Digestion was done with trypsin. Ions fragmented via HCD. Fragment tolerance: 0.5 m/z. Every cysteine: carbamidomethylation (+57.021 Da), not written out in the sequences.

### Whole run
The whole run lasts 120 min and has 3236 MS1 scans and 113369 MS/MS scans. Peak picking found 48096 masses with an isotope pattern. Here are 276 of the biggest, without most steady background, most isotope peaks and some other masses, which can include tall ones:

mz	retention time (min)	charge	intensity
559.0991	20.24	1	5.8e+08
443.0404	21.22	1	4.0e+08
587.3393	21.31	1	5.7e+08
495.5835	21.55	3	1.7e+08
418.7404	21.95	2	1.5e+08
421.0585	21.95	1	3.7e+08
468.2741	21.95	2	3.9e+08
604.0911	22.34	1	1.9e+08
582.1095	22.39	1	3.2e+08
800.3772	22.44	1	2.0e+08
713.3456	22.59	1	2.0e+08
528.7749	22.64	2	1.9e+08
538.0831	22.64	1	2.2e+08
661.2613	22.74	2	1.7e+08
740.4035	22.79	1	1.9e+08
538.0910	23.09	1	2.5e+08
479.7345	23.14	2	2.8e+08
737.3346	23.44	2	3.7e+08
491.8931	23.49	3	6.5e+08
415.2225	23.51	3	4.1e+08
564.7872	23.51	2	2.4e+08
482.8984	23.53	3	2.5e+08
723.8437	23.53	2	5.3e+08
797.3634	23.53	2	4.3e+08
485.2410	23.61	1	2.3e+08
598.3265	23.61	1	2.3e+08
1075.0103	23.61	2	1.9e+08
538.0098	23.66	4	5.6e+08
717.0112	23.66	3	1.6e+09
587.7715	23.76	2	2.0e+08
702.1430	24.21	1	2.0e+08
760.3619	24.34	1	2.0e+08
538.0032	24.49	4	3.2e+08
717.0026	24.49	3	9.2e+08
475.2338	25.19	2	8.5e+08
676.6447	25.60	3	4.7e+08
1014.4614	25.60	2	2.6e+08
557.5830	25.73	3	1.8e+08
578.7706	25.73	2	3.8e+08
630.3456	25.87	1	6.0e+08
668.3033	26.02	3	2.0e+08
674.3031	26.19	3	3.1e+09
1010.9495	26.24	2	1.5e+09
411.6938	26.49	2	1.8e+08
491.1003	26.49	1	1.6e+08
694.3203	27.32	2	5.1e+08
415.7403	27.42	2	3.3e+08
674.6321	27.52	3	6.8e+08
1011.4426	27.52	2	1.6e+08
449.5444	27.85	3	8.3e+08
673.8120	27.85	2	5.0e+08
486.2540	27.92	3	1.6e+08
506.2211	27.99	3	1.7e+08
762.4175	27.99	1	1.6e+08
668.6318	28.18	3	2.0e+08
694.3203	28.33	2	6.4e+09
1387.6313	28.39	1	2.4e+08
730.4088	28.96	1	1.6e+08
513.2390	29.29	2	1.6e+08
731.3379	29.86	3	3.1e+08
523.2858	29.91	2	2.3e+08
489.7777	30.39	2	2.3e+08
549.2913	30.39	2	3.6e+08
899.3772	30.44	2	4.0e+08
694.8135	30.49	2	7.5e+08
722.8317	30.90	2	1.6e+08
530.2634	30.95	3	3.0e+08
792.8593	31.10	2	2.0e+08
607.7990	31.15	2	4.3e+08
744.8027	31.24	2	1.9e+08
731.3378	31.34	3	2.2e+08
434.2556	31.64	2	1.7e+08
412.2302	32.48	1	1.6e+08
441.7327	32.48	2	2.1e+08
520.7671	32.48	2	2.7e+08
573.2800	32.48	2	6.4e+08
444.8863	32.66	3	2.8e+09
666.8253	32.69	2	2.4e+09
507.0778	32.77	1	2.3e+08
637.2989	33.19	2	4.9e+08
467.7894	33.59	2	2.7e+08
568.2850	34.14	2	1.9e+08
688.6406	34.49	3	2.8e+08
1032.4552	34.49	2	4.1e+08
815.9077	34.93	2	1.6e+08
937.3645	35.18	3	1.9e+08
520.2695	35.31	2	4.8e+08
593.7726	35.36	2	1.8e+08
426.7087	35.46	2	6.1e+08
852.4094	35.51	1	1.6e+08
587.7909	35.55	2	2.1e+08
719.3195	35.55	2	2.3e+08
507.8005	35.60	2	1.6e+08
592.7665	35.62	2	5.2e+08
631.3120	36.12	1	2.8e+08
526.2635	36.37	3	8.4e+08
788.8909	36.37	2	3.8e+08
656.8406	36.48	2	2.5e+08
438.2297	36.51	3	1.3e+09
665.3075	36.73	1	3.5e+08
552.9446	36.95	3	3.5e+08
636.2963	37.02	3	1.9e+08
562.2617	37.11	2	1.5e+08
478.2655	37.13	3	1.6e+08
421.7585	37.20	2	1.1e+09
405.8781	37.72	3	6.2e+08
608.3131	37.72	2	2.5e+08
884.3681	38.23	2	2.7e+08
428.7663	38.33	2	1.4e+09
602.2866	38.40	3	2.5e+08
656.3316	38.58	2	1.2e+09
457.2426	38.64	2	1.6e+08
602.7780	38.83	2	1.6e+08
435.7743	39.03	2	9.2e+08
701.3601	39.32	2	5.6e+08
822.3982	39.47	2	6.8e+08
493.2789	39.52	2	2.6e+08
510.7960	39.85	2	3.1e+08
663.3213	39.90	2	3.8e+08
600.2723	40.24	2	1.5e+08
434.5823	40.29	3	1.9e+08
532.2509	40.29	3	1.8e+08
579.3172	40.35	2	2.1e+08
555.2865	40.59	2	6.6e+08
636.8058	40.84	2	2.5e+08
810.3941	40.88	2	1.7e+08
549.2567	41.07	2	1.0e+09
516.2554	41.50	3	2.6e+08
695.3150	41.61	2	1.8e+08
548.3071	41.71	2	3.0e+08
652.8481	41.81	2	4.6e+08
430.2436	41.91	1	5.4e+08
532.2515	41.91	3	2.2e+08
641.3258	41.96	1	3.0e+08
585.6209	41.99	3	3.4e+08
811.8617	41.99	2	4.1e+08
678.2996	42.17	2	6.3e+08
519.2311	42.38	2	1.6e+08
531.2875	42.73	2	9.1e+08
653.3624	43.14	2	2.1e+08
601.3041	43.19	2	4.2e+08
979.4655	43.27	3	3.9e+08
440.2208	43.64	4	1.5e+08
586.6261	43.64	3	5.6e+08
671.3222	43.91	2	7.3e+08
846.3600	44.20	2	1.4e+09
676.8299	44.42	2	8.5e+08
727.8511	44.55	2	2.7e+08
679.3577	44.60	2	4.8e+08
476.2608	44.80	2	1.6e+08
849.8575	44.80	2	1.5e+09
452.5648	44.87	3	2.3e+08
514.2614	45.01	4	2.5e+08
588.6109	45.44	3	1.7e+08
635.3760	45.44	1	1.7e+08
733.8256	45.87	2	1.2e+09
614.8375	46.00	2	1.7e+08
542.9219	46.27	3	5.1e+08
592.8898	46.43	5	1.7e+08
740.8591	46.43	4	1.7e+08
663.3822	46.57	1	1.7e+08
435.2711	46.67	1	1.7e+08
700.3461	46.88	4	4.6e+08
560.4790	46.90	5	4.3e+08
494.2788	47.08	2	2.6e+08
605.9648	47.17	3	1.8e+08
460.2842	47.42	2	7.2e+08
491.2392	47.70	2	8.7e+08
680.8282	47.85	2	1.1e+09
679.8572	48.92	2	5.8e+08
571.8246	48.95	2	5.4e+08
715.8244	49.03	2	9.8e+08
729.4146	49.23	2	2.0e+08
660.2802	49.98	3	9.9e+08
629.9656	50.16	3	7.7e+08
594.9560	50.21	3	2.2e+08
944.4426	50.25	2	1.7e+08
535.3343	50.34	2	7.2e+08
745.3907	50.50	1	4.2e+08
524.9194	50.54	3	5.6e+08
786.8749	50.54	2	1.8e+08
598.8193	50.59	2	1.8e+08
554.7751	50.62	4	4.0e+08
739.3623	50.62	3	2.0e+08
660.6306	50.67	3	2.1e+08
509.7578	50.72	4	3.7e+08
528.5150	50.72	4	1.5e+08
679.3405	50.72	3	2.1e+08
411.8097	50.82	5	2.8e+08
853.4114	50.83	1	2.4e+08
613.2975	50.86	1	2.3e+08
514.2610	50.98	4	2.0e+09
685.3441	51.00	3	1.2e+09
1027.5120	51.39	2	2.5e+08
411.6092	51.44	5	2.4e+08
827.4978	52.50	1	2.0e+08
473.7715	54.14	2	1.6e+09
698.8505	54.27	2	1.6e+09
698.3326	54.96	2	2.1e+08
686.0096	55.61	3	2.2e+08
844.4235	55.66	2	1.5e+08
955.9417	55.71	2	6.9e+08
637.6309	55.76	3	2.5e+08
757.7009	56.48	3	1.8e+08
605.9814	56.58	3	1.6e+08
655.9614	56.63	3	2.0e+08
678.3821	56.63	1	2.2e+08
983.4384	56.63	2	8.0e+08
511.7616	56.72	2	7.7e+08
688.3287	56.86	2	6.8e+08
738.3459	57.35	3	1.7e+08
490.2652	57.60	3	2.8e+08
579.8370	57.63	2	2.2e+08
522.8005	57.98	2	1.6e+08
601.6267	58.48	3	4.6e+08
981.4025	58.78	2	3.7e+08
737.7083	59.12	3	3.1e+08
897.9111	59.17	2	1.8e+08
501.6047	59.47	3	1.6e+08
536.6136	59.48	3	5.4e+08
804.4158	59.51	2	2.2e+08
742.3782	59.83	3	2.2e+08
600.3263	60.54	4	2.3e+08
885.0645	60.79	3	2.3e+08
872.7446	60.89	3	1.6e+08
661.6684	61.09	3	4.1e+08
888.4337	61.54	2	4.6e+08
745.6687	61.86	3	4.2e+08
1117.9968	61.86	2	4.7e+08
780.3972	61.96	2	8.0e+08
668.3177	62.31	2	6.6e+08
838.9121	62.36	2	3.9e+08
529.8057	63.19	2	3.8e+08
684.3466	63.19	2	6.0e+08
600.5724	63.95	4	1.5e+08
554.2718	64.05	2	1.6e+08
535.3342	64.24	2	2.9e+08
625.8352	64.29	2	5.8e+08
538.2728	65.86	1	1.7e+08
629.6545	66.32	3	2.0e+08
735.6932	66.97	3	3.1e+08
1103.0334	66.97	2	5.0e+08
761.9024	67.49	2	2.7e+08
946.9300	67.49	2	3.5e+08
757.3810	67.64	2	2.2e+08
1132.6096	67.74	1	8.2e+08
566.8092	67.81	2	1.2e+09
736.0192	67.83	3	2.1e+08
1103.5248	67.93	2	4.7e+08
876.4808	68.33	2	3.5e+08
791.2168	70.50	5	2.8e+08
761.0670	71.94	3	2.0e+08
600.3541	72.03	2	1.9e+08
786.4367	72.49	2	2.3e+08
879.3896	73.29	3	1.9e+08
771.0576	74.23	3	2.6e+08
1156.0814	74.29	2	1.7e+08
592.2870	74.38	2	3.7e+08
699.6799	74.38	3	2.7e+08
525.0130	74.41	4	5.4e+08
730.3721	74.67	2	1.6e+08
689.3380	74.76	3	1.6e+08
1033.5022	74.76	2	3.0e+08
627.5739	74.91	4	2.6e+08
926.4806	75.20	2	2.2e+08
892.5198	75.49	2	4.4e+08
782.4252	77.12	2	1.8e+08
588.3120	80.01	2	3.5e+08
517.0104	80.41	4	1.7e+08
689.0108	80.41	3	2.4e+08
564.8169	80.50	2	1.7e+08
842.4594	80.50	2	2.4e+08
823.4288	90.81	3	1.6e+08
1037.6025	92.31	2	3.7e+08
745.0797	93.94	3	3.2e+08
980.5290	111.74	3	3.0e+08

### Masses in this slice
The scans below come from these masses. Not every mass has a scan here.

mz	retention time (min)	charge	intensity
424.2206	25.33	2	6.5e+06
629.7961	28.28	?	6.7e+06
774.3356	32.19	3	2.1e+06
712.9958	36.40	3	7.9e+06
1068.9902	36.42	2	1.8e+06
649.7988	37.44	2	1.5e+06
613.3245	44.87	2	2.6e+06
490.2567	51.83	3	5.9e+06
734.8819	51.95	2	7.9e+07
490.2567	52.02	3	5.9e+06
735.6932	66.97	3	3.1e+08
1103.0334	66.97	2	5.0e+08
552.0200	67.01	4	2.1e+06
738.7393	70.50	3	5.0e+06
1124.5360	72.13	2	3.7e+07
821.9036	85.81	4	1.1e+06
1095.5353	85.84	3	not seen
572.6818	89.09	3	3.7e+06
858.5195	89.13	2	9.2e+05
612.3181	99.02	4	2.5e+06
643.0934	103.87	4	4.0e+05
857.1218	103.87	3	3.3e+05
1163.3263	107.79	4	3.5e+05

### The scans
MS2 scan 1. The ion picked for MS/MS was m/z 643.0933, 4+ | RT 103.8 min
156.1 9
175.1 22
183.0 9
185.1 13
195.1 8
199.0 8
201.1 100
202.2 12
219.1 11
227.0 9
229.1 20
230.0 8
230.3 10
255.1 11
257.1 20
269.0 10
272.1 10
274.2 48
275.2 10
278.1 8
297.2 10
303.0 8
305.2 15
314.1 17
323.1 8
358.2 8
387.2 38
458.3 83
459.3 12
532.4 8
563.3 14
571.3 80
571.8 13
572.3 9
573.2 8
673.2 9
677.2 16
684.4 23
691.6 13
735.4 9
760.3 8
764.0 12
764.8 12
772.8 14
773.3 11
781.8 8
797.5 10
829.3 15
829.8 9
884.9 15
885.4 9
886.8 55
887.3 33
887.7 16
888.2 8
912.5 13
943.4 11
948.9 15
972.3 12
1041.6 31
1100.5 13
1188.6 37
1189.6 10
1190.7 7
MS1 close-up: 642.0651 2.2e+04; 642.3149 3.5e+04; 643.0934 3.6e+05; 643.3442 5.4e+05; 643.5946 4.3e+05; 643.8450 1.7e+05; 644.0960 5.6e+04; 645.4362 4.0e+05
Annotated peaks: 175.1 -> y_1, 274.2 -> y_2, 387.2 -> y_3, 458.3 -> y_4, 571.3 -> y_5, 684.4 -> y_6, 797.5 -> y_7, 912.5 -> y_8, 1041.6 -> y_9, 1188.6 -> y_10, 735.4 -> y_13++, 884.9 -> y_16++, 948.9 -> y_17++, 229.1 -> b_2, 358.2 -> b_3, 673.2 -> b_6, 1100.5 -> b_10, 764.8 -> b_14++, 829.3 -> b_15++, 886.8 -> b_16++, 943.4 -> b_17++, 257.1 -> y_2-NH3, 201.1 -> a_2, 691.6 -> b_13++ or y_12++, 459.3 -> y_4 13C, 1189.6 -> y_10 13C
Best candidate: DIEDSIKGELSGHFEDLLLAIVR (0.99)

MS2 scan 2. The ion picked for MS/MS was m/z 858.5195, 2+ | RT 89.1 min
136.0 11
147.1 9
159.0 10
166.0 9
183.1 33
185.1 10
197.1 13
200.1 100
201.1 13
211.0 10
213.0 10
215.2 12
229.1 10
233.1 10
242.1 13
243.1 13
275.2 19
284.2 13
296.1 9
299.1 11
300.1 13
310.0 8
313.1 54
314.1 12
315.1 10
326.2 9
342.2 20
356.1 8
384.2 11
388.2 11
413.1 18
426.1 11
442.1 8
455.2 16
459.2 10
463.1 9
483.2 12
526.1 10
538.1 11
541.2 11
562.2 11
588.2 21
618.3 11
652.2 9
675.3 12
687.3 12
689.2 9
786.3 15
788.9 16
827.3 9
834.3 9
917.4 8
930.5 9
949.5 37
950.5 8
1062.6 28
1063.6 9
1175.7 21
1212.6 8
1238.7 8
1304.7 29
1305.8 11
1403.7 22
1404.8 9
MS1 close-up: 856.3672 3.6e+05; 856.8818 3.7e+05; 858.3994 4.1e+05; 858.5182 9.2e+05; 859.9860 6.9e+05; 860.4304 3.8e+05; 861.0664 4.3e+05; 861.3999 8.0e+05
Annotated peaks: 147.1 -> y_1, 275.2 -> y_2, 388.2 -> y_3, 459.2 -> y_4, 687.3 -> y_6, 786.3 -> y_7, 949.5 -> y_8, 1062.6 -> y_9, 1175.7 -> y_10, 1304.7 -> y_11, 1403.7 -> y_12, 200.1 -> b_2, 313.1 -> b_3, 541.2 -> b_5, 930.5 -> b_8, 183.1 -> b_2-NH3, 296.1 -> b_3-NH3, 384.2 -> a_4, 588.2 -> y_5 or y_10++, 136.0 -> imm Y, 950.5 -> y_8 13C, 1063.6 -> y_9 13C, 1305.8 -> y_11 13C, 1404.8 -> y_12 13C
Best candidate: AQIVELLYVVEALKK (0.99)

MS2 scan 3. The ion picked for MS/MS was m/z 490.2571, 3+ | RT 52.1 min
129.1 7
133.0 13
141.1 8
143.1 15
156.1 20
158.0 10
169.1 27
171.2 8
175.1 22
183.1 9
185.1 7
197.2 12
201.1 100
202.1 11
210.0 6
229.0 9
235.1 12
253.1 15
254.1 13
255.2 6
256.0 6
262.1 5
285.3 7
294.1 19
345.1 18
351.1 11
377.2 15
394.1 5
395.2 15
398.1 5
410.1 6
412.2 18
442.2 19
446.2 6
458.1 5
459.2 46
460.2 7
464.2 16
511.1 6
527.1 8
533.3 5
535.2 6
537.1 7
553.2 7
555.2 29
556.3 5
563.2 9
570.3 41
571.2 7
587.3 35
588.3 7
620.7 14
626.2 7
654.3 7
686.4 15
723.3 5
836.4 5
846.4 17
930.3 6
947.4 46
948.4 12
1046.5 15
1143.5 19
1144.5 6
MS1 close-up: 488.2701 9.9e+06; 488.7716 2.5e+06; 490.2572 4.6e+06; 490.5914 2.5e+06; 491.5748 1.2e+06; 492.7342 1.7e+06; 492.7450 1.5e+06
Annotated peaks: 175.1 -> y_1, 345.1 -> y_3, 459.2 -> y_4, 587.3 -> y_5, 294.1 -> y_5++, 686.4 -> y_6, 846.4 -> y_7, 947.4 -> y_8, 1046.5 -> y_9, 1143.5 -> y_10, 620.7 -> y_11++, 229.0 -> b_2, 158.0 -> y_1-NH3, 570.3 -> y_5-NH3, 201.1 -> a_2, 395.2 -> a_4, 442.2 -> y_4-NH3 or b_8++, 563.2 -> b_10++ or y_10-H2O++, 460.2 -> y_4 13C, 571.2 -> y_5-NH3 13C, 588.3 -> y_5 13C, 948.4 -> y_8 13C, 1144.5 -> y_10 13C
Best candidate: DIPPVTCVQNGLR (0.99)

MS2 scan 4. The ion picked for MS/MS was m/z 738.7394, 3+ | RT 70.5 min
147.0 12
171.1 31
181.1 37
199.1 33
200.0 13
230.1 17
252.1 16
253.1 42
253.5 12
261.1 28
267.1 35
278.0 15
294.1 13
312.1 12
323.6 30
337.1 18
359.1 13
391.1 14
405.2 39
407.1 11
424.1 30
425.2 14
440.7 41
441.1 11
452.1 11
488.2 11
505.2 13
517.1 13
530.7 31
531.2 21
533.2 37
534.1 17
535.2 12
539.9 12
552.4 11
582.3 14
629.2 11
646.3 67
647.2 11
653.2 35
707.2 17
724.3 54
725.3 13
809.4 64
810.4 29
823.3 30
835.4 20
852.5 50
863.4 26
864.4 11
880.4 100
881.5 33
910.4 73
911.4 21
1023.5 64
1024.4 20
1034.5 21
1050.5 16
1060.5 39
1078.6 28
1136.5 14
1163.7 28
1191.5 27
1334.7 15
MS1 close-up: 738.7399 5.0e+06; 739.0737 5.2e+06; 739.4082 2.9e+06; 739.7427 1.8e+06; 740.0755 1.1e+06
Annotated peaks: 147.0 -> y_1, 261.1 -> y_2, 424.1 -> y_3, 653.2 -> y_5, 724.3 -> y_6, 823.3 -> y_7, 910.4 -> y_8, 1023.5 -> y_9, 1136.5 -> y_10, 1334.7 -> y_12, 337.1 -> b_2, 533.2 -> b_4, 267.1 -> b_4++, 646.3 -> b_5, 323.6 -> b_5++, 809.4 -> b_6, 405.2 -> b_6++, 880.4 -> b_7, 440.7 -> b_7++, 1078.6 -> b_9, 539.9 -> b_9++, 1191.5 -> b_10, 1034.5 -> b_18++, 407.1 -> y_3-NH3, 629.2 -> b_5-NH3, 863.4 -> b_7-NH3, 1060.5 -> b_9-H2O, 530.7 -> b_9-H2O++, 505.2 -> a_4, 534.1 -> b_4 13C, 647.2 -> b_5 13C, 725.3 -> y_6 13C, 810.4 -> b_6 13C, 864.4 -> b_7-NH3 13C, 881.5 -> b_7 13C, 911.4 -> y_8 13C, 1024.4 -> y_9 13C
Best candidate: [Carbamyl]-RHPVLYAPTILSVATQYNK (0.85)

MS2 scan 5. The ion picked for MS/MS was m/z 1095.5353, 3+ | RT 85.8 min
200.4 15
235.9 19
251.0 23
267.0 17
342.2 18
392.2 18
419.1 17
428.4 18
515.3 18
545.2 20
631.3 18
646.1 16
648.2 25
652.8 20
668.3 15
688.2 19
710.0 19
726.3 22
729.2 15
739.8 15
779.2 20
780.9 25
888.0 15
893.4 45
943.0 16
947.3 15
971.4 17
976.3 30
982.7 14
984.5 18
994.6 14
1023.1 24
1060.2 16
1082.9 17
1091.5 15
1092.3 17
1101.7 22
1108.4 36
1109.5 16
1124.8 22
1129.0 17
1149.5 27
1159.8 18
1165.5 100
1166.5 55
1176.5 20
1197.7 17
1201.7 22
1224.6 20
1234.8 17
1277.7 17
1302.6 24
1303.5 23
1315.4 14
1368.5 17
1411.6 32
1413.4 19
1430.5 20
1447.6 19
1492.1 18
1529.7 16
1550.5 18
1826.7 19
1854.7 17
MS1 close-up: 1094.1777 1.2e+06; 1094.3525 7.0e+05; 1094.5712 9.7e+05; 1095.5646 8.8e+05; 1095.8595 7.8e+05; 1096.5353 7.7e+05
Annotated peaks: 392.2 -> y_3, 893.4 -> y_8, 1108.4 -> y_10, 1165.5 -> y_11, 1302.6 -> y_12, 515.3 -> y_14+++, 1176.5 -> y_20++, 668.3 -> b_12++, 1447.6 -> b_13, 1854.7 -> b_16, 1091.5 -> y_10-NH3, 726.3 -> b_19+++ or y_19-H2O+++, 976.3 -> y_17++ or y_9-H2O, 1109.5 -> y_10 13C, 1166.5 -> y_11 13C, 1303.5 -> y_12 13C
Best candidate: SAGPQFCADRPFLFFIQHGNTGAILFCGR (0.90)

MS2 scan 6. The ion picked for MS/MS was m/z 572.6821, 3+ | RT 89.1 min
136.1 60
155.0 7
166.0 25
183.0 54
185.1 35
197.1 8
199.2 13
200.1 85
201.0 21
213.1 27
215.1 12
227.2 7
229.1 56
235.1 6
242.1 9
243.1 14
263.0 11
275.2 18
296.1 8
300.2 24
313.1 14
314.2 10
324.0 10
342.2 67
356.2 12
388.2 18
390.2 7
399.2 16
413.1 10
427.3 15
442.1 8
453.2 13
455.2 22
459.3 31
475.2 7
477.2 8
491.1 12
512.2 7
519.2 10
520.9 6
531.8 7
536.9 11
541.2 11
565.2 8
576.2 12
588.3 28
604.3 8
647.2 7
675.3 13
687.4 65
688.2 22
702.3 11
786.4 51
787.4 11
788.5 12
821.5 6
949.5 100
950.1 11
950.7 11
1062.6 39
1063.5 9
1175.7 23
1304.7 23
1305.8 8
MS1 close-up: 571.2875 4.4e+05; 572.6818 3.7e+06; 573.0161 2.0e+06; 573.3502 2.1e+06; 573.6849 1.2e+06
Same neutral mass as scan 2, in a different charge state and at about the same time. Recurring here: scan 2's y_3, y_4, y_6, y_7, y_8, y_9, y_10 and y_11.
Annotated peaks: 275.2 -> y_2, 388.2 -> y_3, 459.3 -> y_4, 588.3 -> y_5, 687.4 -> y_6, 786.4 -> y_7, 263.0 -> y_7+++, 949.5 -> y_8, 475.2 -> y_8++, 1062.6 -> y_9, 531.8 -> y_9++, 1175.7 -> y_10, 1304.7 -> y_11, 702.3 -> y_12++, 200.1 -> b_2, 313.1 -> b_3, 541.2 -> b_5, 565.2 -> b_10++, 183.0 -> b_2-NH3, 296.1 -> b_3-NH3, 136.1 -> imm Y, 688.2 -> y_6 13C, 787.4 -> y_7 13C, 1063.5 -> y_9 13C, 1305.8 -> y_11 13C
Best candidate: AQIVELLYVVEALKK (0.99)

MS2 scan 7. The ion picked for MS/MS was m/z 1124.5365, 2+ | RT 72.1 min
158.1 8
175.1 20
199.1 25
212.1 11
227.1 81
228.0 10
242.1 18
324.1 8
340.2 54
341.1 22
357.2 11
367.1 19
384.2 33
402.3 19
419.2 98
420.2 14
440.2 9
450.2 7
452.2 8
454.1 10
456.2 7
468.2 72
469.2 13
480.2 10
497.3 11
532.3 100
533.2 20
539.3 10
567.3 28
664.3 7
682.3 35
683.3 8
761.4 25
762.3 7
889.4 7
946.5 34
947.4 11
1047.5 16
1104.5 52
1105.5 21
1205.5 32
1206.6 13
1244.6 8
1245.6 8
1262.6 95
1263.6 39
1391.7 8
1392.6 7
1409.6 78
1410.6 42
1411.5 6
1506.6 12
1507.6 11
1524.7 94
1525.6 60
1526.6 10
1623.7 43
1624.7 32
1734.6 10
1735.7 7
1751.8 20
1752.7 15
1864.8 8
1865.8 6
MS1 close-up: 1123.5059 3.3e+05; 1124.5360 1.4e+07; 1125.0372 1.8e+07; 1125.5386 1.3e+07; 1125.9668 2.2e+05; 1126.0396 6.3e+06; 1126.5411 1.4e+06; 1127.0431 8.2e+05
Annotated peaks: 175.1 -> y_1, 419.2 -> y_3, 532.3 -> y_4, 761.4 -> y_7, 889.4 -> y_8, 946.5 -> y_9, 1047.5 -> y_10, 1104.5 -> y_11, 1205.5 -> y_12, 1262.6 -> y_13, 1409.6 -> y_14, 1524.7 -> y_15, 1623.7 -> y_16, 1751.8 -> y_17, 1864.8 -> y_18, 158.1 -> b_1, 384.2 -> b_3, 497.3 -> b_4, 402.3 -> y_3-NH3, 1244.6 -> y_13-H2O, 1245.6 -> y_13-NH3, 1391.7 -> y_14-H2O, 1506.6 -> y_15-H2O, 367.1 -> b_3-NH3, 480.2 -> b_4-NH3, 227.1 -> a_2, 420.2 -> y_3 13C, 533.2 -> y_4 13C, 762.3 -> y_7 13C, 947.4 -> y_9 13C, 1105.5 -> y_11 13C, 1206.6 -> y_12 13C, 1263.6 -> y_13 13C, 1410.6 -> y_14 13C, 1525.6 -> y_15 13C, 1624.7 -> y_16 13C, 1752.7 -> y_17 13C, 1865.8 -> y_18 13C
Best candidate: [Carbamyl]-NPELQVDFGTGTGQGGDIPFR (0.35)

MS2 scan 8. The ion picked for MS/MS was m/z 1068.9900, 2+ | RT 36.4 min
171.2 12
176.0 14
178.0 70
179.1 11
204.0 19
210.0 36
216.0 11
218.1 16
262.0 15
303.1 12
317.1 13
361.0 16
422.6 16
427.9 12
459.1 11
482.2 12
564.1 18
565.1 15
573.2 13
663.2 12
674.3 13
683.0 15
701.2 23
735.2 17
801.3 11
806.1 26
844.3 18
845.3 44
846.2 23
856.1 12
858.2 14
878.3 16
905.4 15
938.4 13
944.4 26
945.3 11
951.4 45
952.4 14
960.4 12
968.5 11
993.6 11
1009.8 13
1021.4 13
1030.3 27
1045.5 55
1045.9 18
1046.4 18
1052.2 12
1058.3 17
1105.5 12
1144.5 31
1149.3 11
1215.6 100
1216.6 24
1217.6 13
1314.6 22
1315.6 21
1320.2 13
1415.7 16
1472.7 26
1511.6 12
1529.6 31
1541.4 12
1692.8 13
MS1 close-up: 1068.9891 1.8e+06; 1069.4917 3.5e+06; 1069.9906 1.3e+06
Annotated peaks: 564.1 -> y_4, 701.2 -> y_5, 845.3 -> y_7, 944.4 -> y_8, 1045.5 -> y_9, 1144.5 -> y_10, 1215.6 -> y_11, 1314.6 -> y_12, 1415.7 -> y_13, 1472.7 -> y_14, 1529.6 -> y_15, 1692.8 -> y_16, 968.5 -> y_18++, 905.4 -> b_10-NH3, 303.1 -> y_2 or a_4, 846.2 -> y_7 13C, 945.3 -> y_8 13C, 1216.6 -> y_11 13C, 1315.6 -> y_12 13C
Best candidate: GSGENYGGTVAVTVSGHTCQR (0.99)

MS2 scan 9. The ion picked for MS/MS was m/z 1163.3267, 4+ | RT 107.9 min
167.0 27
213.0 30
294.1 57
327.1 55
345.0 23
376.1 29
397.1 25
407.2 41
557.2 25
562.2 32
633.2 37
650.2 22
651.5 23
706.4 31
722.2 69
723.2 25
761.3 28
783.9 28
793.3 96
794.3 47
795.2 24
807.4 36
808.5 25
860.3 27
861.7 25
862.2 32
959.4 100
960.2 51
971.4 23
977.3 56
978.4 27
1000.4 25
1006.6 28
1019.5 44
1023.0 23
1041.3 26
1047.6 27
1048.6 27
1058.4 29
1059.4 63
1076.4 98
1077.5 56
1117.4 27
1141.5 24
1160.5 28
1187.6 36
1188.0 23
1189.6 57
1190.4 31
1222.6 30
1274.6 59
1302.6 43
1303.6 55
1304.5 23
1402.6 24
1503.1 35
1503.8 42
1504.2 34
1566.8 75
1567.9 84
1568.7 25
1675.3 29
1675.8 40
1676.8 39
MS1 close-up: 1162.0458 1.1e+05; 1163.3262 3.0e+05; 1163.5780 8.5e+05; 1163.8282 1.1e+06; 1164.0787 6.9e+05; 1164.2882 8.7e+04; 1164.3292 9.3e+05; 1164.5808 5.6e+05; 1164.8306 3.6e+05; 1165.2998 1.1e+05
Annotated peaks: 294.1 -> y_2, 407.2 -> y_3, 706.4 -> y_5, 807.4 -> y_6, 1566.8 -> y_13, 783.9 -> y_13++, 1222.6 -> y_21++, 1503.1 -> y_25++, 1675.3 -> y_28++, 793.3 -> b_7, 397.1 -> b_7++, 977.3 -> b_9, 1076.4 -> b_10, 1189.6 -> b_11, 1302.6 -> b_12, 1058.4 -> b_10-H2O, 1059.4 -> b_10-NH3, 650.2 -> a_6, 959.4 -> b_9-H2O or y_16++, 794.3 -> b_7 13C, 978.4 -> b_9 13C, 1077.5 -> b_10 13C, 1190.4 -> b_11 13C, 1567.9 -> y_13 13C
Best candidate: APFTNFDPSVLLPSCPDYWAYFGSLTHPPLHESVTWIIFK (0.90)

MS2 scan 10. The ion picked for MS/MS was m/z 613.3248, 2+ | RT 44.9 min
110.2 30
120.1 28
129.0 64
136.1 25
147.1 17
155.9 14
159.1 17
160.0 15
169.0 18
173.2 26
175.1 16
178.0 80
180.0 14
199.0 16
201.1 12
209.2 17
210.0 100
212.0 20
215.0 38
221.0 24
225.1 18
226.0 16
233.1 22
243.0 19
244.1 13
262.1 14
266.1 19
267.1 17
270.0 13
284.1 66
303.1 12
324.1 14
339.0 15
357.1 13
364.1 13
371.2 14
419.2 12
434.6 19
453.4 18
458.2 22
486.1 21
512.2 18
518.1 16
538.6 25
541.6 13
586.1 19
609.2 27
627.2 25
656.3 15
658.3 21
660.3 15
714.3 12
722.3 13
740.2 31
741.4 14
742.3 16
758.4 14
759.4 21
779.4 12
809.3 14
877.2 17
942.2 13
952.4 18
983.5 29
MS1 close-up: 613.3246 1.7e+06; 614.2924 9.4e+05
Annotated peaks: 147.1 -> y_1, 284.1 -> y_2, 512.2 -> y_4, 627.2 -> y_5, 740.2 -> y_6, 434.6 -> y_7++, 983.5 -> y_8, 243.0 -> b_2, 486.1 -> b_4, 714.3 -> b_6, 129.0 -> y_1-H2O, 266.1 -> y_2-H2O, 609.2 -> y_5-H2O, 225.1 -> b_2-H2O, 809.3 -> b_7-H2O, 215.0 -> a_2, 458.2 -> a_4, 741.4 -> y_6 13C
Best candidate: LEDKLDLDHK (0.99)

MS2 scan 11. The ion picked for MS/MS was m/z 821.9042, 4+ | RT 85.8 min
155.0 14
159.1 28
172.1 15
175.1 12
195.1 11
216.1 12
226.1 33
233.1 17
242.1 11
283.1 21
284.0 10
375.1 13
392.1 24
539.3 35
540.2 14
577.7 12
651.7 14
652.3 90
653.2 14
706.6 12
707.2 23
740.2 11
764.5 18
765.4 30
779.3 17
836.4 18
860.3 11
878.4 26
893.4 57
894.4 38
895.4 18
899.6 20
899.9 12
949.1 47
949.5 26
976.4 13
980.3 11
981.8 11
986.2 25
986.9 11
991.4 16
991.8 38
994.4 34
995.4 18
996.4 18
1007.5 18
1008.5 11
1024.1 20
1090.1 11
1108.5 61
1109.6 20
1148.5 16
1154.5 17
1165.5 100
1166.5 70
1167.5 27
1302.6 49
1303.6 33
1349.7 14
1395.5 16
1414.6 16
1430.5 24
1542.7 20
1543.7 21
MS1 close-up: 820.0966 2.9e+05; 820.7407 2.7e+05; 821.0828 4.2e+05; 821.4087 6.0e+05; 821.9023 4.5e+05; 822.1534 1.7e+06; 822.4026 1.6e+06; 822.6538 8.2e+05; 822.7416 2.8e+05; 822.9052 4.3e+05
The same neutral mass as scan 5, at another charge and at about the same time. Recurring here: that scan's y_3, y_8, y_10, y_11 and y_12.
Annotated peaks: 175.1 -> y_1, 392.1 -> y_3, 539.3 -> y_4, 652.3 -> y_5, 765.4 -> y_6, 836.4 -> y_7, 893.4 -> y_8, 994.4 -> y_9, 1108.5 -> y_10, 1165.5 -> y_11, 1302.6 -> y_12, 651.7 -> y_12++, 1430.5 -> y_13, 1543.7 -> y_14, 899.9 -> y_23+++, 949.1 -> y_24+++, 1024.1 -> y_26+++, 159.1 -> b_2, 216.1 -> b_3, 991.8 -> b_17++, 878.4 -> b_24+++, 375.1 -> y_3-NH3, 1148.5 -> y_11-NH3, 976.4 -> y_17++ or y_9-H2O, 540.2 -> y_4 13C, 653.2 -> y_5 13C, 894.4 -> y_8 13C, 995.4 -> y_9 13C, 1109.6 -> y_10 13C, 1166.5 -> y_11 13C, 1303.6 -> y_12 13C
Best candidate: SAGPQFCADRPFLFFIQHGNTGAILFCGR (0.99)

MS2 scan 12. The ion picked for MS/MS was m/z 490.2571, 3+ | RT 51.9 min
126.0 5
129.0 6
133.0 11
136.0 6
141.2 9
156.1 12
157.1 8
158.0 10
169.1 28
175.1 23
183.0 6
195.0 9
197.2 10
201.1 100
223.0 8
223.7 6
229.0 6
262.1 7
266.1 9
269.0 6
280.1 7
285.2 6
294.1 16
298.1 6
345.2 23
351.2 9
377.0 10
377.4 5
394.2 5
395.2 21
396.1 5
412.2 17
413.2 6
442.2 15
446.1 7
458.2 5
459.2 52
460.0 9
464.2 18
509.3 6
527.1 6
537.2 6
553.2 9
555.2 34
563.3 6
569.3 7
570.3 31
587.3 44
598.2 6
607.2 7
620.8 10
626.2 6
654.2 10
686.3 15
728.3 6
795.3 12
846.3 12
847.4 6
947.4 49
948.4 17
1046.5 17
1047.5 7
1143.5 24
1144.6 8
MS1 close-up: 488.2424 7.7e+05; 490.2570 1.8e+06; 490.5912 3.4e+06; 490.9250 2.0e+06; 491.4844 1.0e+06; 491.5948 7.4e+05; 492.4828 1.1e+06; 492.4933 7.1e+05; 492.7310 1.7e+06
The same precursor as scan 3 and at about the same time. Shared peaks include scan 3's y_5, y_5++, y_6, y_7, y_8, y_9, y_10 and y_11++.
Annotated peaks: 175.1 -> y_1, 345.2 -> y_3, 459.2 -> y_4, 587.3 -> y_5, 294.1 -> y_5++, 686.3 -> y_6, 846.3 -> y_7, 947.4 -> y_8, 1046.5 -> y_9, 1143.5 -> y_10, 620.8 -> y_11++, 229.0 -> b_2, 158.0 -> y_1-NH3, 569.3 -> y_5-H2O, 570.3 -> y_5-NH3, 201.1 -> a_2, 298.1 -> a_3, 395.2 -> a_4, 442.2 -> y_4-NH3 or b_8++, 460.0 -> y_4 13C, 847.4 -> y_7 13C, 948.4 -> y_8 13C, 1047.5 -> y_9 13C, 1144.6 -> y_10 13C
Best candidate: DIPPVTCVQNGLR (0.99)

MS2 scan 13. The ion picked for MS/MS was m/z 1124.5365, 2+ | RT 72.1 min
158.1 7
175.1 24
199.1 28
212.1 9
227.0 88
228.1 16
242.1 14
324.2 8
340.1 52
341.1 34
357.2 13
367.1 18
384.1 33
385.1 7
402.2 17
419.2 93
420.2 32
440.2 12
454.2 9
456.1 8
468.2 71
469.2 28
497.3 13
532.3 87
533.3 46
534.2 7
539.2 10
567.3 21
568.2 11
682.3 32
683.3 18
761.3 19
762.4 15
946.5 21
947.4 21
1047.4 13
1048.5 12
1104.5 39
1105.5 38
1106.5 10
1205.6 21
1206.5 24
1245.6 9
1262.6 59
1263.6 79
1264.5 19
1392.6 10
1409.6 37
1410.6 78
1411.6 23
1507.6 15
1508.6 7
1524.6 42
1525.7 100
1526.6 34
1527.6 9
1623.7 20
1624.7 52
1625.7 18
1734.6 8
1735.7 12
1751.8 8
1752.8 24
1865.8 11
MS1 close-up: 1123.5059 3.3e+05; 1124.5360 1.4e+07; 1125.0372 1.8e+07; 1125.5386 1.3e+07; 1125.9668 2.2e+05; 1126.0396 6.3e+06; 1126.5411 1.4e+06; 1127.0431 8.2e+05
Annotated peaks: 175.1 -> y_1, 419.2 -> y_3, 532.3 -> y_4, 761.3 -> y_7, 946.5 -> y_9, 1047.4 -> y_10, 1104.5 -> y_11, 1205.6 -> y_12, 1262.6 -> y_13, 1409.6 -> y_14, 1524.6 -> y_15, 1623.7 -> y_16, 1751.8 -> y_17, 384.1 -> b_3, 497.3 -> b_4, 402.2 -> y_3-NH3, 1245.6 -> y_13-NH3, 1392.6 -> y_14-NH3, 1507.6 -> y_15-NH3, 367.1 -> b_3-NH3, 227.0 -> a_2, 385.1 -> b_3 13C, 420.2 -> y_3 13C, 1508.6 -> y_15-NH3 13C
Best candidate: [Carbamyl]-NPELQVDFGTGTGQGGDIPFR (0.50)

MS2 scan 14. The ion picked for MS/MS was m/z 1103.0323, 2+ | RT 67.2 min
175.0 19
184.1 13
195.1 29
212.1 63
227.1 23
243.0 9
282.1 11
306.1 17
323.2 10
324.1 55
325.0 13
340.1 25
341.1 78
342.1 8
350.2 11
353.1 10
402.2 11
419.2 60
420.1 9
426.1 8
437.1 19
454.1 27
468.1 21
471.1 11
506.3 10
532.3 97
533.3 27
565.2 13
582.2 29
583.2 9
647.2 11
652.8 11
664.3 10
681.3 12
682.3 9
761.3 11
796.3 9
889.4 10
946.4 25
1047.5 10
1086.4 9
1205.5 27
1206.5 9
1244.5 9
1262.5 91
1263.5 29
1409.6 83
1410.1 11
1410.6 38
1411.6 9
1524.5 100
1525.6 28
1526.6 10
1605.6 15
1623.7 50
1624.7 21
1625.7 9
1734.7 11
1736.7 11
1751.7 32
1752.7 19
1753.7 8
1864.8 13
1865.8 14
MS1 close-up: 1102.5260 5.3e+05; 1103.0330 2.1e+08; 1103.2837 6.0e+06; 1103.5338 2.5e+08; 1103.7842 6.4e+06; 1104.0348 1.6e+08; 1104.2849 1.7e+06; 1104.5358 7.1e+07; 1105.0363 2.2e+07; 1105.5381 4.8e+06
Annotated peaks: 175.0 -> y_1, 419.2 -> y_3, 532.3 -> y_4, 647.2 -> y_5, 761.3 -> y_7, 889.4 -> y_8, 946.4 -> y_9, 1047.5 -> y_10, 1205.5 -> y_12, 1262.5 -> y_13, 1409.6 -> y_14, 1524.5 -> y_15, 1623.7 -> y_16, 1751.7 -> y_17, 1864.8 -> y_18, 212.1 -> b_2, 341.1 -> b_3, 454.1 -> b_4, 582.2 -> b_5, 681.3 -> b_6, 796.3 -> b_7, 402.2 -> y_3-NH3, 1086.4 -> y_11-H2O, 1244.5 -> y_13-H2O, 1605.6 -> y_16-H2O, 1734.7 -> y_17-NH3, 195.1 -> b_2-NH3, 324.1 -> b_3-NH3, 437.1 -> b_4-NH3, 565.2 -> b_5-NH3, 664.3 -> b_6-NH3, 184.1 -> a_2, 426.1 -> a_4, 420.1 -> y_3 13C, 533.3 -> y_4 13C, 583.2 -> b_5 13C, 1206.5 -> y_12 13C, 1263.5 -> y_13 13C, 1525.6 -> y_15 13C, 1624.7 -> y_16 13C, 1752.7 -> y_17 13C
Best candidate: NPELQVDFGTGTGQGGDIPFR (0.99)

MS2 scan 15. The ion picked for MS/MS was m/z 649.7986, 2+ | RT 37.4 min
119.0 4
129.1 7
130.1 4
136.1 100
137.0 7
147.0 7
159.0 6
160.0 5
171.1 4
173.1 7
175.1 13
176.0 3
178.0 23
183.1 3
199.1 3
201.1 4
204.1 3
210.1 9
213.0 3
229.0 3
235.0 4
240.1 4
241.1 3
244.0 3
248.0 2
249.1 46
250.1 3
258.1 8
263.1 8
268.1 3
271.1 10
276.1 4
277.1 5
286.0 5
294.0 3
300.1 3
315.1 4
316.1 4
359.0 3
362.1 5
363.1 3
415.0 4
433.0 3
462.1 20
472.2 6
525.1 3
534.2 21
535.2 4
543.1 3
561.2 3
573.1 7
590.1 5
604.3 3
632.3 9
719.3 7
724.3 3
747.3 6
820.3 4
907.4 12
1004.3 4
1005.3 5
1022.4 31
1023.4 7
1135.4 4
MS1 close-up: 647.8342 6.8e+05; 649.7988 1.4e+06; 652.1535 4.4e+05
Annotated peaks: 147.0 -> y_1, 276.1 -> y_2, 462.1 -> y_3, 590.1 -> y_4, 719.3 -> y_5, 907.4 -> y_7, 1022.4 -> y_8, 277.1 -> b_2, 1023.4 -> b_8, 129.1 -> y_1-H2O, 258.1 -> y_2-H2O, 1004.3 -> y_8-H2O, 249.1 -> a_2, 159.0 -> imm W
Best candidate: YLDSTEQWEK (0.99)

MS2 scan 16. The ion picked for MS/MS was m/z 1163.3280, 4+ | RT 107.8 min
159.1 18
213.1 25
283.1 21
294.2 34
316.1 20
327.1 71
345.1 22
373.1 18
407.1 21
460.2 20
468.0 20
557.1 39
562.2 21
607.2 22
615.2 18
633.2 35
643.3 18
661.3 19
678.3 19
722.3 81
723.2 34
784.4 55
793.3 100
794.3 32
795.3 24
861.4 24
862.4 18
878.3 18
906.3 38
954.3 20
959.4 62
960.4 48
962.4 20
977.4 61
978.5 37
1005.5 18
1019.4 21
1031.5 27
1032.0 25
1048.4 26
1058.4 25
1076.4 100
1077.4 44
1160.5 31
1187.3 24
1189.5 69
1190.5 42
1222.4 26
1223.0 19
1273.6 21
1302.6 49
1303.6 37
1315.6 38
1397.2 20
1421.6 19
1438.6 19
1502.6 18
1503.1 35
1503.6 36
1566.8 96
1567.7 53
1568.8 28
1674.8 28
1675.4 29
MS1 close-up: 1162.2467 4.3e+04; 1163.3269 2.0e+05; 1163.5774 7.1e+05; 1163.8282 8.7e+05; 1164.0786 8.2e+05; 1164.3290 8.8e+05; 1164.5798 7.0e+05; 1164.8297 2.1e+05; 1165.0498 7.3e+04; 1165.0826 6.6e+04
The same precursor as scan 9 and at about the same time. Shared peaks include that scan's b_11, b_12, y_2, y_3, y_13, y_21++, y_25++ and y_28++.
Annotated peaks: 294.2 -> y_2, 407.1 -> y_3, 906.3 -> y_7, 1566.8 -> y_13, 1031.5 -> y_18++, 1222.4 -> y_21++, 1503.1 -> y_25++, 1674.8 -> y_28++, 316.1 -> b_3, 678.3 -> b_6, 793.3 -> b_7, 977.4 -> b_9, 1076.4 -> b_10, 1189.5 -> b_11, 1302.6 -> b_12, 661.3 -> b_6-NH3, 1058.4 -> b_10-H2O, 1048.4 -> a_10, 959.4 -> b_9-H2O or y_16++, 1315.6 -> y_22++ or b_35+++, 159.1 -> imm W, 794.3 -> b_7 13C, 978.5 -> b_9 13C, 1077.4 -> b_10 13C, 1190.5 -> b_11 13C, 1303.6 -> b_12 13C, 1567.7 -> y_13 13C
Best candidate: APFTNFDPSVLLPSCPDYWAYFGSLTHPPLHESVTWIIFK (0.90)

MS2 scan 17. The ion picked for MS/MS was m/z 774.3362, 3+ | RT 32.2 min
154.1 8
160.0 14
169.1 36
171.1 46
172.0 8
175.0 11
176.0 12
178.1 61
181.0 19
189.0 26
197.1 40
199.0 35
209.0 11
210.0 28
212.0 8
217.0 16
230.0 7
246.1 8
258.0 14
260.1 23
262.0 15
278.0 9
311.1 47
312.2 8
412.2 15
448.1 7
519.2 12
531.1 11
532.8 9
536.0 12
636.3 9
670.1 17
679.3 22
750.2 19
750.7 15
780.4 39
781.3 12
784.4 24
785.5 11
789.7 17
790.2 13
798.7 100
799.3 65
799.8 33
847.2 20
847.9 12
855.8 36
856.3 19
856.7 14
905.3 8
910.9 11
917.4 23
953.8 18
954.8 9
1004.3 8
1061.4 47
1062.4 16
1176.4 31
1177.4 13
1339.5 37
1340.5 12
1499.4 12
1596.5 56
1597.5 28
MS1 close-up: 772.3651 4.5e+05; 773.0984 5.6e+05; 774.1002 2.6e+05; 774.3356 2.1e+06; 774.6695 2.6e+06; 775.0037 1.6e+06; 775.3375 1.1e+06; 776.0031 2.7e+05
Annotated peaks: 175.0 -> y_1, 246.1 -> y_2, 448.1 -> y_4, 519.2 -> y_5, 260.1 -> y_5++, 679.3 -> y_6, 780.4 -> y_7, 917.4 -> y_8, 1061.4 -> y_10, 531.1 -> y_10++, 1176.4 -> y_11, 1339.5 -> y_12, 1499.4 -> y_13, 750.2 -> y_13++, 1596.5 -> y_14, 798.7 -> y_14++, 855.8 -> y_15++, 905.3 -> y_16++, 953.8 -> y_17++, 636.3 -> y_17+++, 217.0 -> b_2, 789.7 -> y_14-H2O++, 199.0 -> b_2-H2O, 189.0 -> a_2, 670.1 -> y_12++ or y_18+++, 781.3 -> y_7 13C, 1062.4 -> y_10 13C, 1177.4 -> y_11 13C, 1340.5 -> y_12 13C, 1597.5 -> y_14 13C
Best candidate: SEPTPVNPCYDGSHTCATTAR (0.99)

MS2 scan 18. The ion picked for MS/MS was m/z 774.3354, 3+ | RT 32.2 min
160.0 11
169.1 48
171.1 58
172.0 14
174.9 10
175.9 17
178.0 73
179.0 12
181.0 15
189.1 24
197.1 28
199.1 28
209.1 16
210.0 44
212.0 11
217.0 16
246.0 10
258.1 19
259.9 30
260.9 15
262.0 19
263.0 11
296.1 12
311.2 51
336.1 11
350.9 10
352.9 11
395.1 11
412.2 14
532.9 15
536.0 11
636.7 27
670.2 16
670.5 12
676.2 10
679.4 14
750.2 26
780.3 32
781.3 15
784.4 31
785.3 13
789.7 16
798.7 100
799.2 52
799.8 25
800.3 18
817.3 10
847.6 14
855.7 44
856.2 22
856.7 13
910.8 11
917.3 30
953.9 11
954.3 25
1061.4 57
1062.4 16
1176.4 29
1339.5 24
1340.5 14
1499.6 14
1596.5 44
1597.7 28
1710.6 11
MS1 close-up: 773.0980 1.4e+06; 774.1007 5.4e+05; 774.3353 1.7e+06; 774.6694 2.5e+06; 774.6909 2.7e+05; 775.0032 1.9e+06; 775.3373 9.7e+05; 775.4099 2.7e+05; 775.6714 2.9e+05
Same precursor as scan 17 and at about the same time. Recurring here: that scan's y_11, y_12, y_13, y_13++, y_14, y_14++, y_15++ and y_17++.
Annotated peaks: 174.9 -> y_1, 246.0 -> y_2, 259.9 -> y_5++, 679.4 -> y_6, 780.3 -> y_7, 917.3 -> y_8, 1061.4 -> y_10, 1176.4 -> y_11, 1339.5 -> y_12, 1499.6 -> y_13, 750.2 -> y_13++, 1596.5 -> y_14, 798.7 -> y_14++, 532.9 -> y_14+++, 1710.6 -> y_15, 855.7 -> y_15++, 953.9 -> y_17++, 217.0 -> b_2, 789.7 -> y_14-H2O++, 296.1 -> b_3-H2O, 189.1 -> a_2, 670.2 -> y_12++ or y_18+++, 781.3 -> y_7 13C, 1062.4 -> y_10 13C, 1340.5 -> y_12 13C, 1597.7 -> y_14 13C
Best candidate: SEPTPVNPCYDGSHTCATTAR (0.99)

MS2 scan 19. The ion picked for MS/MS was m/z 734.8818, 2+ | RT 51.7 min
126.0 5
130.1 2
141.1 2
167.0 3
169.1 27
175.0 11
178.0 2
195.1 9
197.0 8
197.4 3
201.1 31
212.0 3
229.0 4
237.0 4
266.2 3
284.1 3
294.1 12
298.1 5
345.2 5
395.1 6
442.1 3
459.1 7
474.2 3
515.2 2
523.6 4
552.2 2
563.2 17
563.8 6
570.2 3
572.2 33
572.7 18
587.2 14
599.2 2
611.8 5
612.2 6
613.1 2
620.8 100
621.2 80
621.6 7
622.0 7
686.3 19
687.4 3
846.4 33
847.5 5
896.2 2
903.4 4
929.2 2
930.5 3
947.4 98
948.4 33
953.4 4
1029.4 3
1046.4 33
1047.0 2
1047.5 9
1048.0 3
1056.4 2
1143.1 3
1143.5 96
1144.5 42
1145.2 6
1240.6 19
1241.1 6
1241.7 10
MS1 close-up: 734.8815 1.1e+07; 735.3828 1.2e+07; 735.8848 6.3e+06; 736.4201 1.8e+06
The same neutral mass as scan 3, in a different charge state and at about the same time. The peaks in common include scan 3's y_4, y_5, y_6, y_7, y_8, y_9, y_10 and y_11++.
Annotated peaks: 175.0 -> y_1, 345.2 -> y_3, 459.1 -> y_4, 587.2 -> y_5, 686.3 -> y_6, 846.4 -> y_7, 947.4 -> y_8, 474.2 -> y_8++, 1046.4 -> y_9, 1143.5 -> y_10, 572.2 -> y_10++, 1240.6 -> y_11, 620.8 -> y_11++, 229.0 -> b_2, 442.1 -> y_4-NH3, 570.2 -> y_5-NH3, 930.5 -> y_8-NH3, 1029.4 -> y_9-NH3, 563.2 -> y_10-H2O++, 201.1 -> a_2, 298.1 -> a_3, 395.1 -> a_4, 687.4 -> y_6 13C, 847.5 -> y_7 13C, 948.4 -> y_8 13C, 1144.5 -> y_10 13C
Best candidate: DIPPVTCVQNGLR (0.99)

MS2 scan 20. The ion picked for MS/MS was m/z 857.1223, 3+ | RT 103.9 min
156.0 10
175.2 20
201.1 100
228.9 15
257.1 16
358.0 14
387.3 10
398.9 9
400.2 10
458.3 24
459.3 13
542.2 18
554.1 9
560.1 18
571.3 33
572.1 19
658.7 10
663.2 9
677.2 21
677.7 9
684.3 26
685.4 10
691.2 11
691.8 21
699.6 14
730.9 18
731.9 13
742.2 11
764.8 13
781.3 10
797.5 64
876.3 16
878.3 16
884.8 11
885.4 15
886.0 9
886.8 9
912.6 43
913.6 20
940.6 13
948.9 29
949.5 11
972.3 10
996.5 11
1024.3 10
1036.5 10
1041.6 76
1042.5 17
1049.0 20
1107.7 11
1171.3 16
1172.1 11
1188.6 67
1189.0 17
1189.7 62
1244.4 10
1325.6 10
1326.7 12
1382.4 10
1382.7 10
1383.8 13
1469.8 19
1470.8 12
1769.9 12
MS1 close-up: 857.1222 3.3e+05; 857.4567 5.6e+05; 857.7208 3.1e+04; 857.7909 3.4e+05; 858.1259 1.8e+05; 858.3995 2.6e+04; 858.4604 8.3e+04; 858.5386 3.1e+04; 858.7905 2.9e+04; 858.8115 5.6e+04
Same neutral mass as scan 1, at another charge and at about the same time. Recurring here: scan 1's y_5, y_6, y_7, y_8, y_9, y_10, y_16++ and y_17++.
Annotated peaks: 175.2 -> y_1, 387.3 -> y_3, 458.3 -> y_4, 571.3 -> y_5, 684.3 -> y_6, 797.5 -> y_7, 912.6 -> y_8, 1041.6 -> y_9, 1188.6 -> y_10, 663.2 -> y_11++, 1382.7 -> y_12, 1469.8 -> y_13, 885.4 -> y_16++, 948.9 -> y_17++, 1049.0 -> y_19++, 1171.3 -> y_21++, 781.3 -> y_21+++, 358.0 -> b_3, 560.1 -> b_5, 1244.4 -> b_12, 764.8 -> b_14++, 257.1 -> y_2-NH3, 996.5 -> y_18-H2O++, 542.2 -> b_5-H2O, 201.1 -> a_2, 691.8 -> y_12++ or b_13++, 878.3 -> b_16-NH3++ or b_16-H2O++, 685.4 -> y_6 13C, 913.6 -> y_8 13C, 1042.5 -> y_9 13C, 1470.8 -> y_13 13C
Best candidate: DIEDSIKGELSGHFEDLLLAIVR (0.99)

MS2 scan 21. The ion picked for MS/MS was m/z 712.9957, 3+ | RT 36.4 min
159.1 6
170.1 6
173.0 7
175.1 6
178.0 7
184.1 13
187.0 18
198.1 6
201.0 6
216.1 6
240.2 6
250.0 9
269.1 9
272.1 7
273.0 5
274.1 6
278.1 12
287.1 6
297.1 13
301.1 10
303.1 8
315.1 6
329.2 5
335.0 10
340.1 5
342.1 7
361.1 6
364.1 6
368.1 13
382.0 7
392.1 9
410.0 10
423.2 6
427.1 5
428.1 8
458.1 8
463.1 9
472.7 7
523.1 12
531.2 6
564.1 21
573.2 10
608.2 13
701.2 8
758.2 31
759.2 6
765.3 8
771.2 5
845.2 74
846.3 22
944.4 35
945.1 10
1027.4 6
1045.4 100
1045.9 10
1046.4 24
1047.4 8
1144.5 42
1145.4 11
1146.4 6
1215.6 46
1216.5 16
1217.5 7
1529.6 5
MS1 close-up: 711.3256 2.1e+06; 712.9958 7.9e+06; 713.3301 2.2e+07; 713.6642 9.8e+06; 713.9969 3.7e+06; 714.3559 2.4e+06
The same neutral mass as scan 8, at another charge and at about the same time. Shared peaks include scan 8's y_5, y_7, y_8, y_9, y_10, y_11 and y_15.
Annotated peaks: 175.1 -> y_1, 463.1 -> y_3, 701.2 -> y_5, 758.2 -> y_6, 845.2 -> y_7, 423.2 -> y_7++, 944.4 -> y_8, 1045.4 -> y_9, 523.1 -> y_9++, 1144.5 -> y_10, 573.2 -> y_10++, 1215.6 -> y_11, 1529.6 -> y_15, 765.3 -> y_15++, 608.2 -> b_6, 1027.4 -> y_9-H2O, 184.1 -> b_3-H2O, 427.1 -> b_5-H2O, 428.1 -> b_5-NH3, 759.2 -> y_6 13C, 846.3 -> y_7 13C, 1145.4 -> y_10 13C, 1216.5 -> y_11 13C
Best candidate: GSGENYGGTVAVTVSGHTCQR (0.99)

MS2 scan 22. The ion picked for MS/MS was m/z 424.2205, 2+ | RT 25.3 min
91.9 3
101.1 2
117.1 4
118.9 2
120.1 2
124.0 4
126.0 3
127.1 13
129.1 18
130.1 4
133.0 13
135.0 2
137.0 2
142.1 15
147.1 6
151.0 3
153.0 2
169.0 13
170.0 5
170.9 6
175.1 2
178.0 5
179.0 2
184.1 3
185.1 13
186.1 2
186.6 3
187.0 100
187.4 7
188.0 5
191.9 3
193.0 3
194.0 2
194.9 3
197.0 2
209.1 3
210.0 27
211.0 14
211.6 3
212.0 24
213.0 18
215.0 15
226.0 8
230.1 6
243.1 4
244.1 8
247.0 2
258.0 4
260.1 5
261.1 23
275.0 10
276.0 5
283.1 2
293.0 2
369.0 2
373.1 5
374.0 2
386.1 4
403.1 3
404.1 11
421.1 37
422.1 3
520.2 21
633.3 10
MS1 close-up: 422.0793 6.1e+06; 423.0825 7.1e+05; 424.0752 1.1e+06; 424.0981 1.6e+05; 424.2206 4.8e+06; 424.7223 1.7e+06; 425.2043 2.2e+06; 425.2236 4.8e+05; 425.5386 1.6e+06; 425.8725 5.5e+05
Annotated peaks: 147.1 -> y_1, 261.1 -> y_2, 421.1 -> y_3, 520.2 -> y_4, 633.3 -> y_5, 215.0 -> b_2, 129.1 -> y_1-H2O, 243.1 -> y_2-H2O, 244.1 -> y_2-NH3, 403.1 -> y_3-H2O, 404.1 -> y_3-NH3, 187.0 -> a_2, 422.1 -> y_3 13C
Best candidate: DVLVCNK (0.99)

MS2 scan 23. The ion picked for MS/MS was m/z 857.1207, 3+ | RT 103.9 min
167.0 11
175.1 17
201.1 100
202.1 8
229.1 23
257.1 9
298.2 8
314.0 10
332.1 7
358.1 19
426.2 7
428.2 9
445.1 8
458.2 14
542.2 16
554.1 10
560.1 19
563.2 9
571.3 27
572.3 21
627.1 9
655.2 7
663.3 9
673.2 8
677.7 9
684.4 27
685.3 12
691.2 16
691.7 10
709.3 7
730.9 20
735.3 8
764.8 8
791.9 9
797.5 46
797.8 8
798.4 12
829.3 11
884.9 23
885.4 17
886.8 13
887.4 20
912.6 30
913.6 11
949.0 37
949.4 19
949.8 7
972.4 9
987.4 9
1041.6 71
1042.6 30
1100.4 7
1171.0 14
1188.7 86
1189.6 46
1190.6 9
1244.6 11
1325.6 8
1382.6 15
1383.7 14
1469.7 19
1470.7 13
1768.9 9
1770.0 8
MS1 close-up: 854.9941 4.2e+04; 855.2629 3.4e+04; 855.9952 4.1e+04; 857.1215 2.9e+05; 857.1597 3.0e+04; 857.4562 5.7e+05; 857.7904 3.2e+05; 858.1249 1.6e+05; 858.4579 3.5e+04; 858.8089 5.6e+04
Same neutral mass as scan 1, in a different charge state and at about the same time. Shared peaks include scan 1's y_6, y_7, y_8, y_9, y_10, y_13++, y_16++ and y_17++.
Annotated peaks: 175.1 -> y_1, 458.2 -> y_4, 571.3 -> y_5, 684.4 -> y_6, 797.5 -> y_7, 912.6 -> y_8, 1041.6 -> y_9, 1188.7 -> y_10, 1325.6 -> y_11, 663.3 -> y_11++, 1382.6 -> y_12, 1469.7 -> y_13, 735.3 -> y_13++, 791.9 -> y_14++, 1768.9 -> y_16, 884.9 -> y_16++, 949.0 -> y_17++, 1171.0 -> y_21++, 229.1 -> b_2, 358.1 -> b_3, 560.1 -> b_5, 673.2 -> b_6, 987.4 -> b_9, 1100.4 -> b_10, 1244.6 -> b_12, 691.2 -> b_13++, 764.8 -> b_14++, 829.3 -> b_15++, 887.4 -> b_16++, 257.1 -> y_2-NH3, 542.2 -> b_5-H2O, 655.2 -> b_6-H2O, 201.1 -> a_2, 445.1 -> a_4, 685.3 -> y_6 13C, 913.6 -> y_8 13C, 1042.6 -> y_9 13C, 1189.6 -> y_10 13C, 1383.7 -> y_12 13C, 1470.7 -> y_13 13C, 1770.0 -> y_16 13C
Best candidate: DIEDSIKGELSGHFEDLLLAIVR (0.99)

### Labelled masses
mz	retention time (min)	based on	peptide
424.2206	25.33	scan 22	DVLVCNK
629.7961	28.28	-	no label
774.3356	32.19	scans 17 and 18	SEPTPVNPCYDGSHTCATTAR
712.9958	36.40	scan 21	GSGENYGGTVAVTVSGHTCQR
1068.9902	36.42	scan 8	GSGENYGGTVAVTVSGHTCQR
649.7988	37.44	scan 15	YLDSTEQWEK
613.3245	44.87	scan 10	LEDKLDLDHK
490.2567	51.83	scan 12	DIPPVTCVQNGLR
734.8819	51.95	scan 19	DIPPVTCVQNGLR
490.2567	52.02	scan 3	DIPPVTCVQNGLR
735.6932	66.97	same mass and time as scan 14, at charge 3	NPELQVDFGTGTGQGGDIPFR
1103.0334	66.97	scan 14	NPELQVDFGTGTGQGGDIPFR
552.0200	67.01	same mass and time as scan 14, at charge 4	NPELQVDFGTGTGQGGDIPFR
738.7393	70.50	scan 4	[Carbamyl]-RHPVLYAPTILSVATQYNK
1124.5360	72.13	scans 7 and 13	[Carbamyl]-NPELQVDFGTGTGQGGDIPFR (uncertain)
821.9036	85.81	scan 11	SAGPQFCADRPFLFFIQHGNTGAILFCGR
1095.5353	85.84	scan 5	SAGPQFCADRPFLFFIQHGNTGAILFCGR
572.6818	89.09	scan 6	AQIVELLYVVEALKK
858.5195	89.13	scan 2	AQIVELLYVVEALKK
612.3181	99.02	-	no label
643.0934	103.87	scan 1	DIEDSIKGELSGHFEDLLLAIVR
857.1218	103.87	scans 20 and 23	DIEDSIKGELSGHFEDLLLAIVR
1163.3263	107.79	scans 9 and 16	APFTNFDPSVLLPSCPDYWAYFGSLTHPPLHESVTWIIFK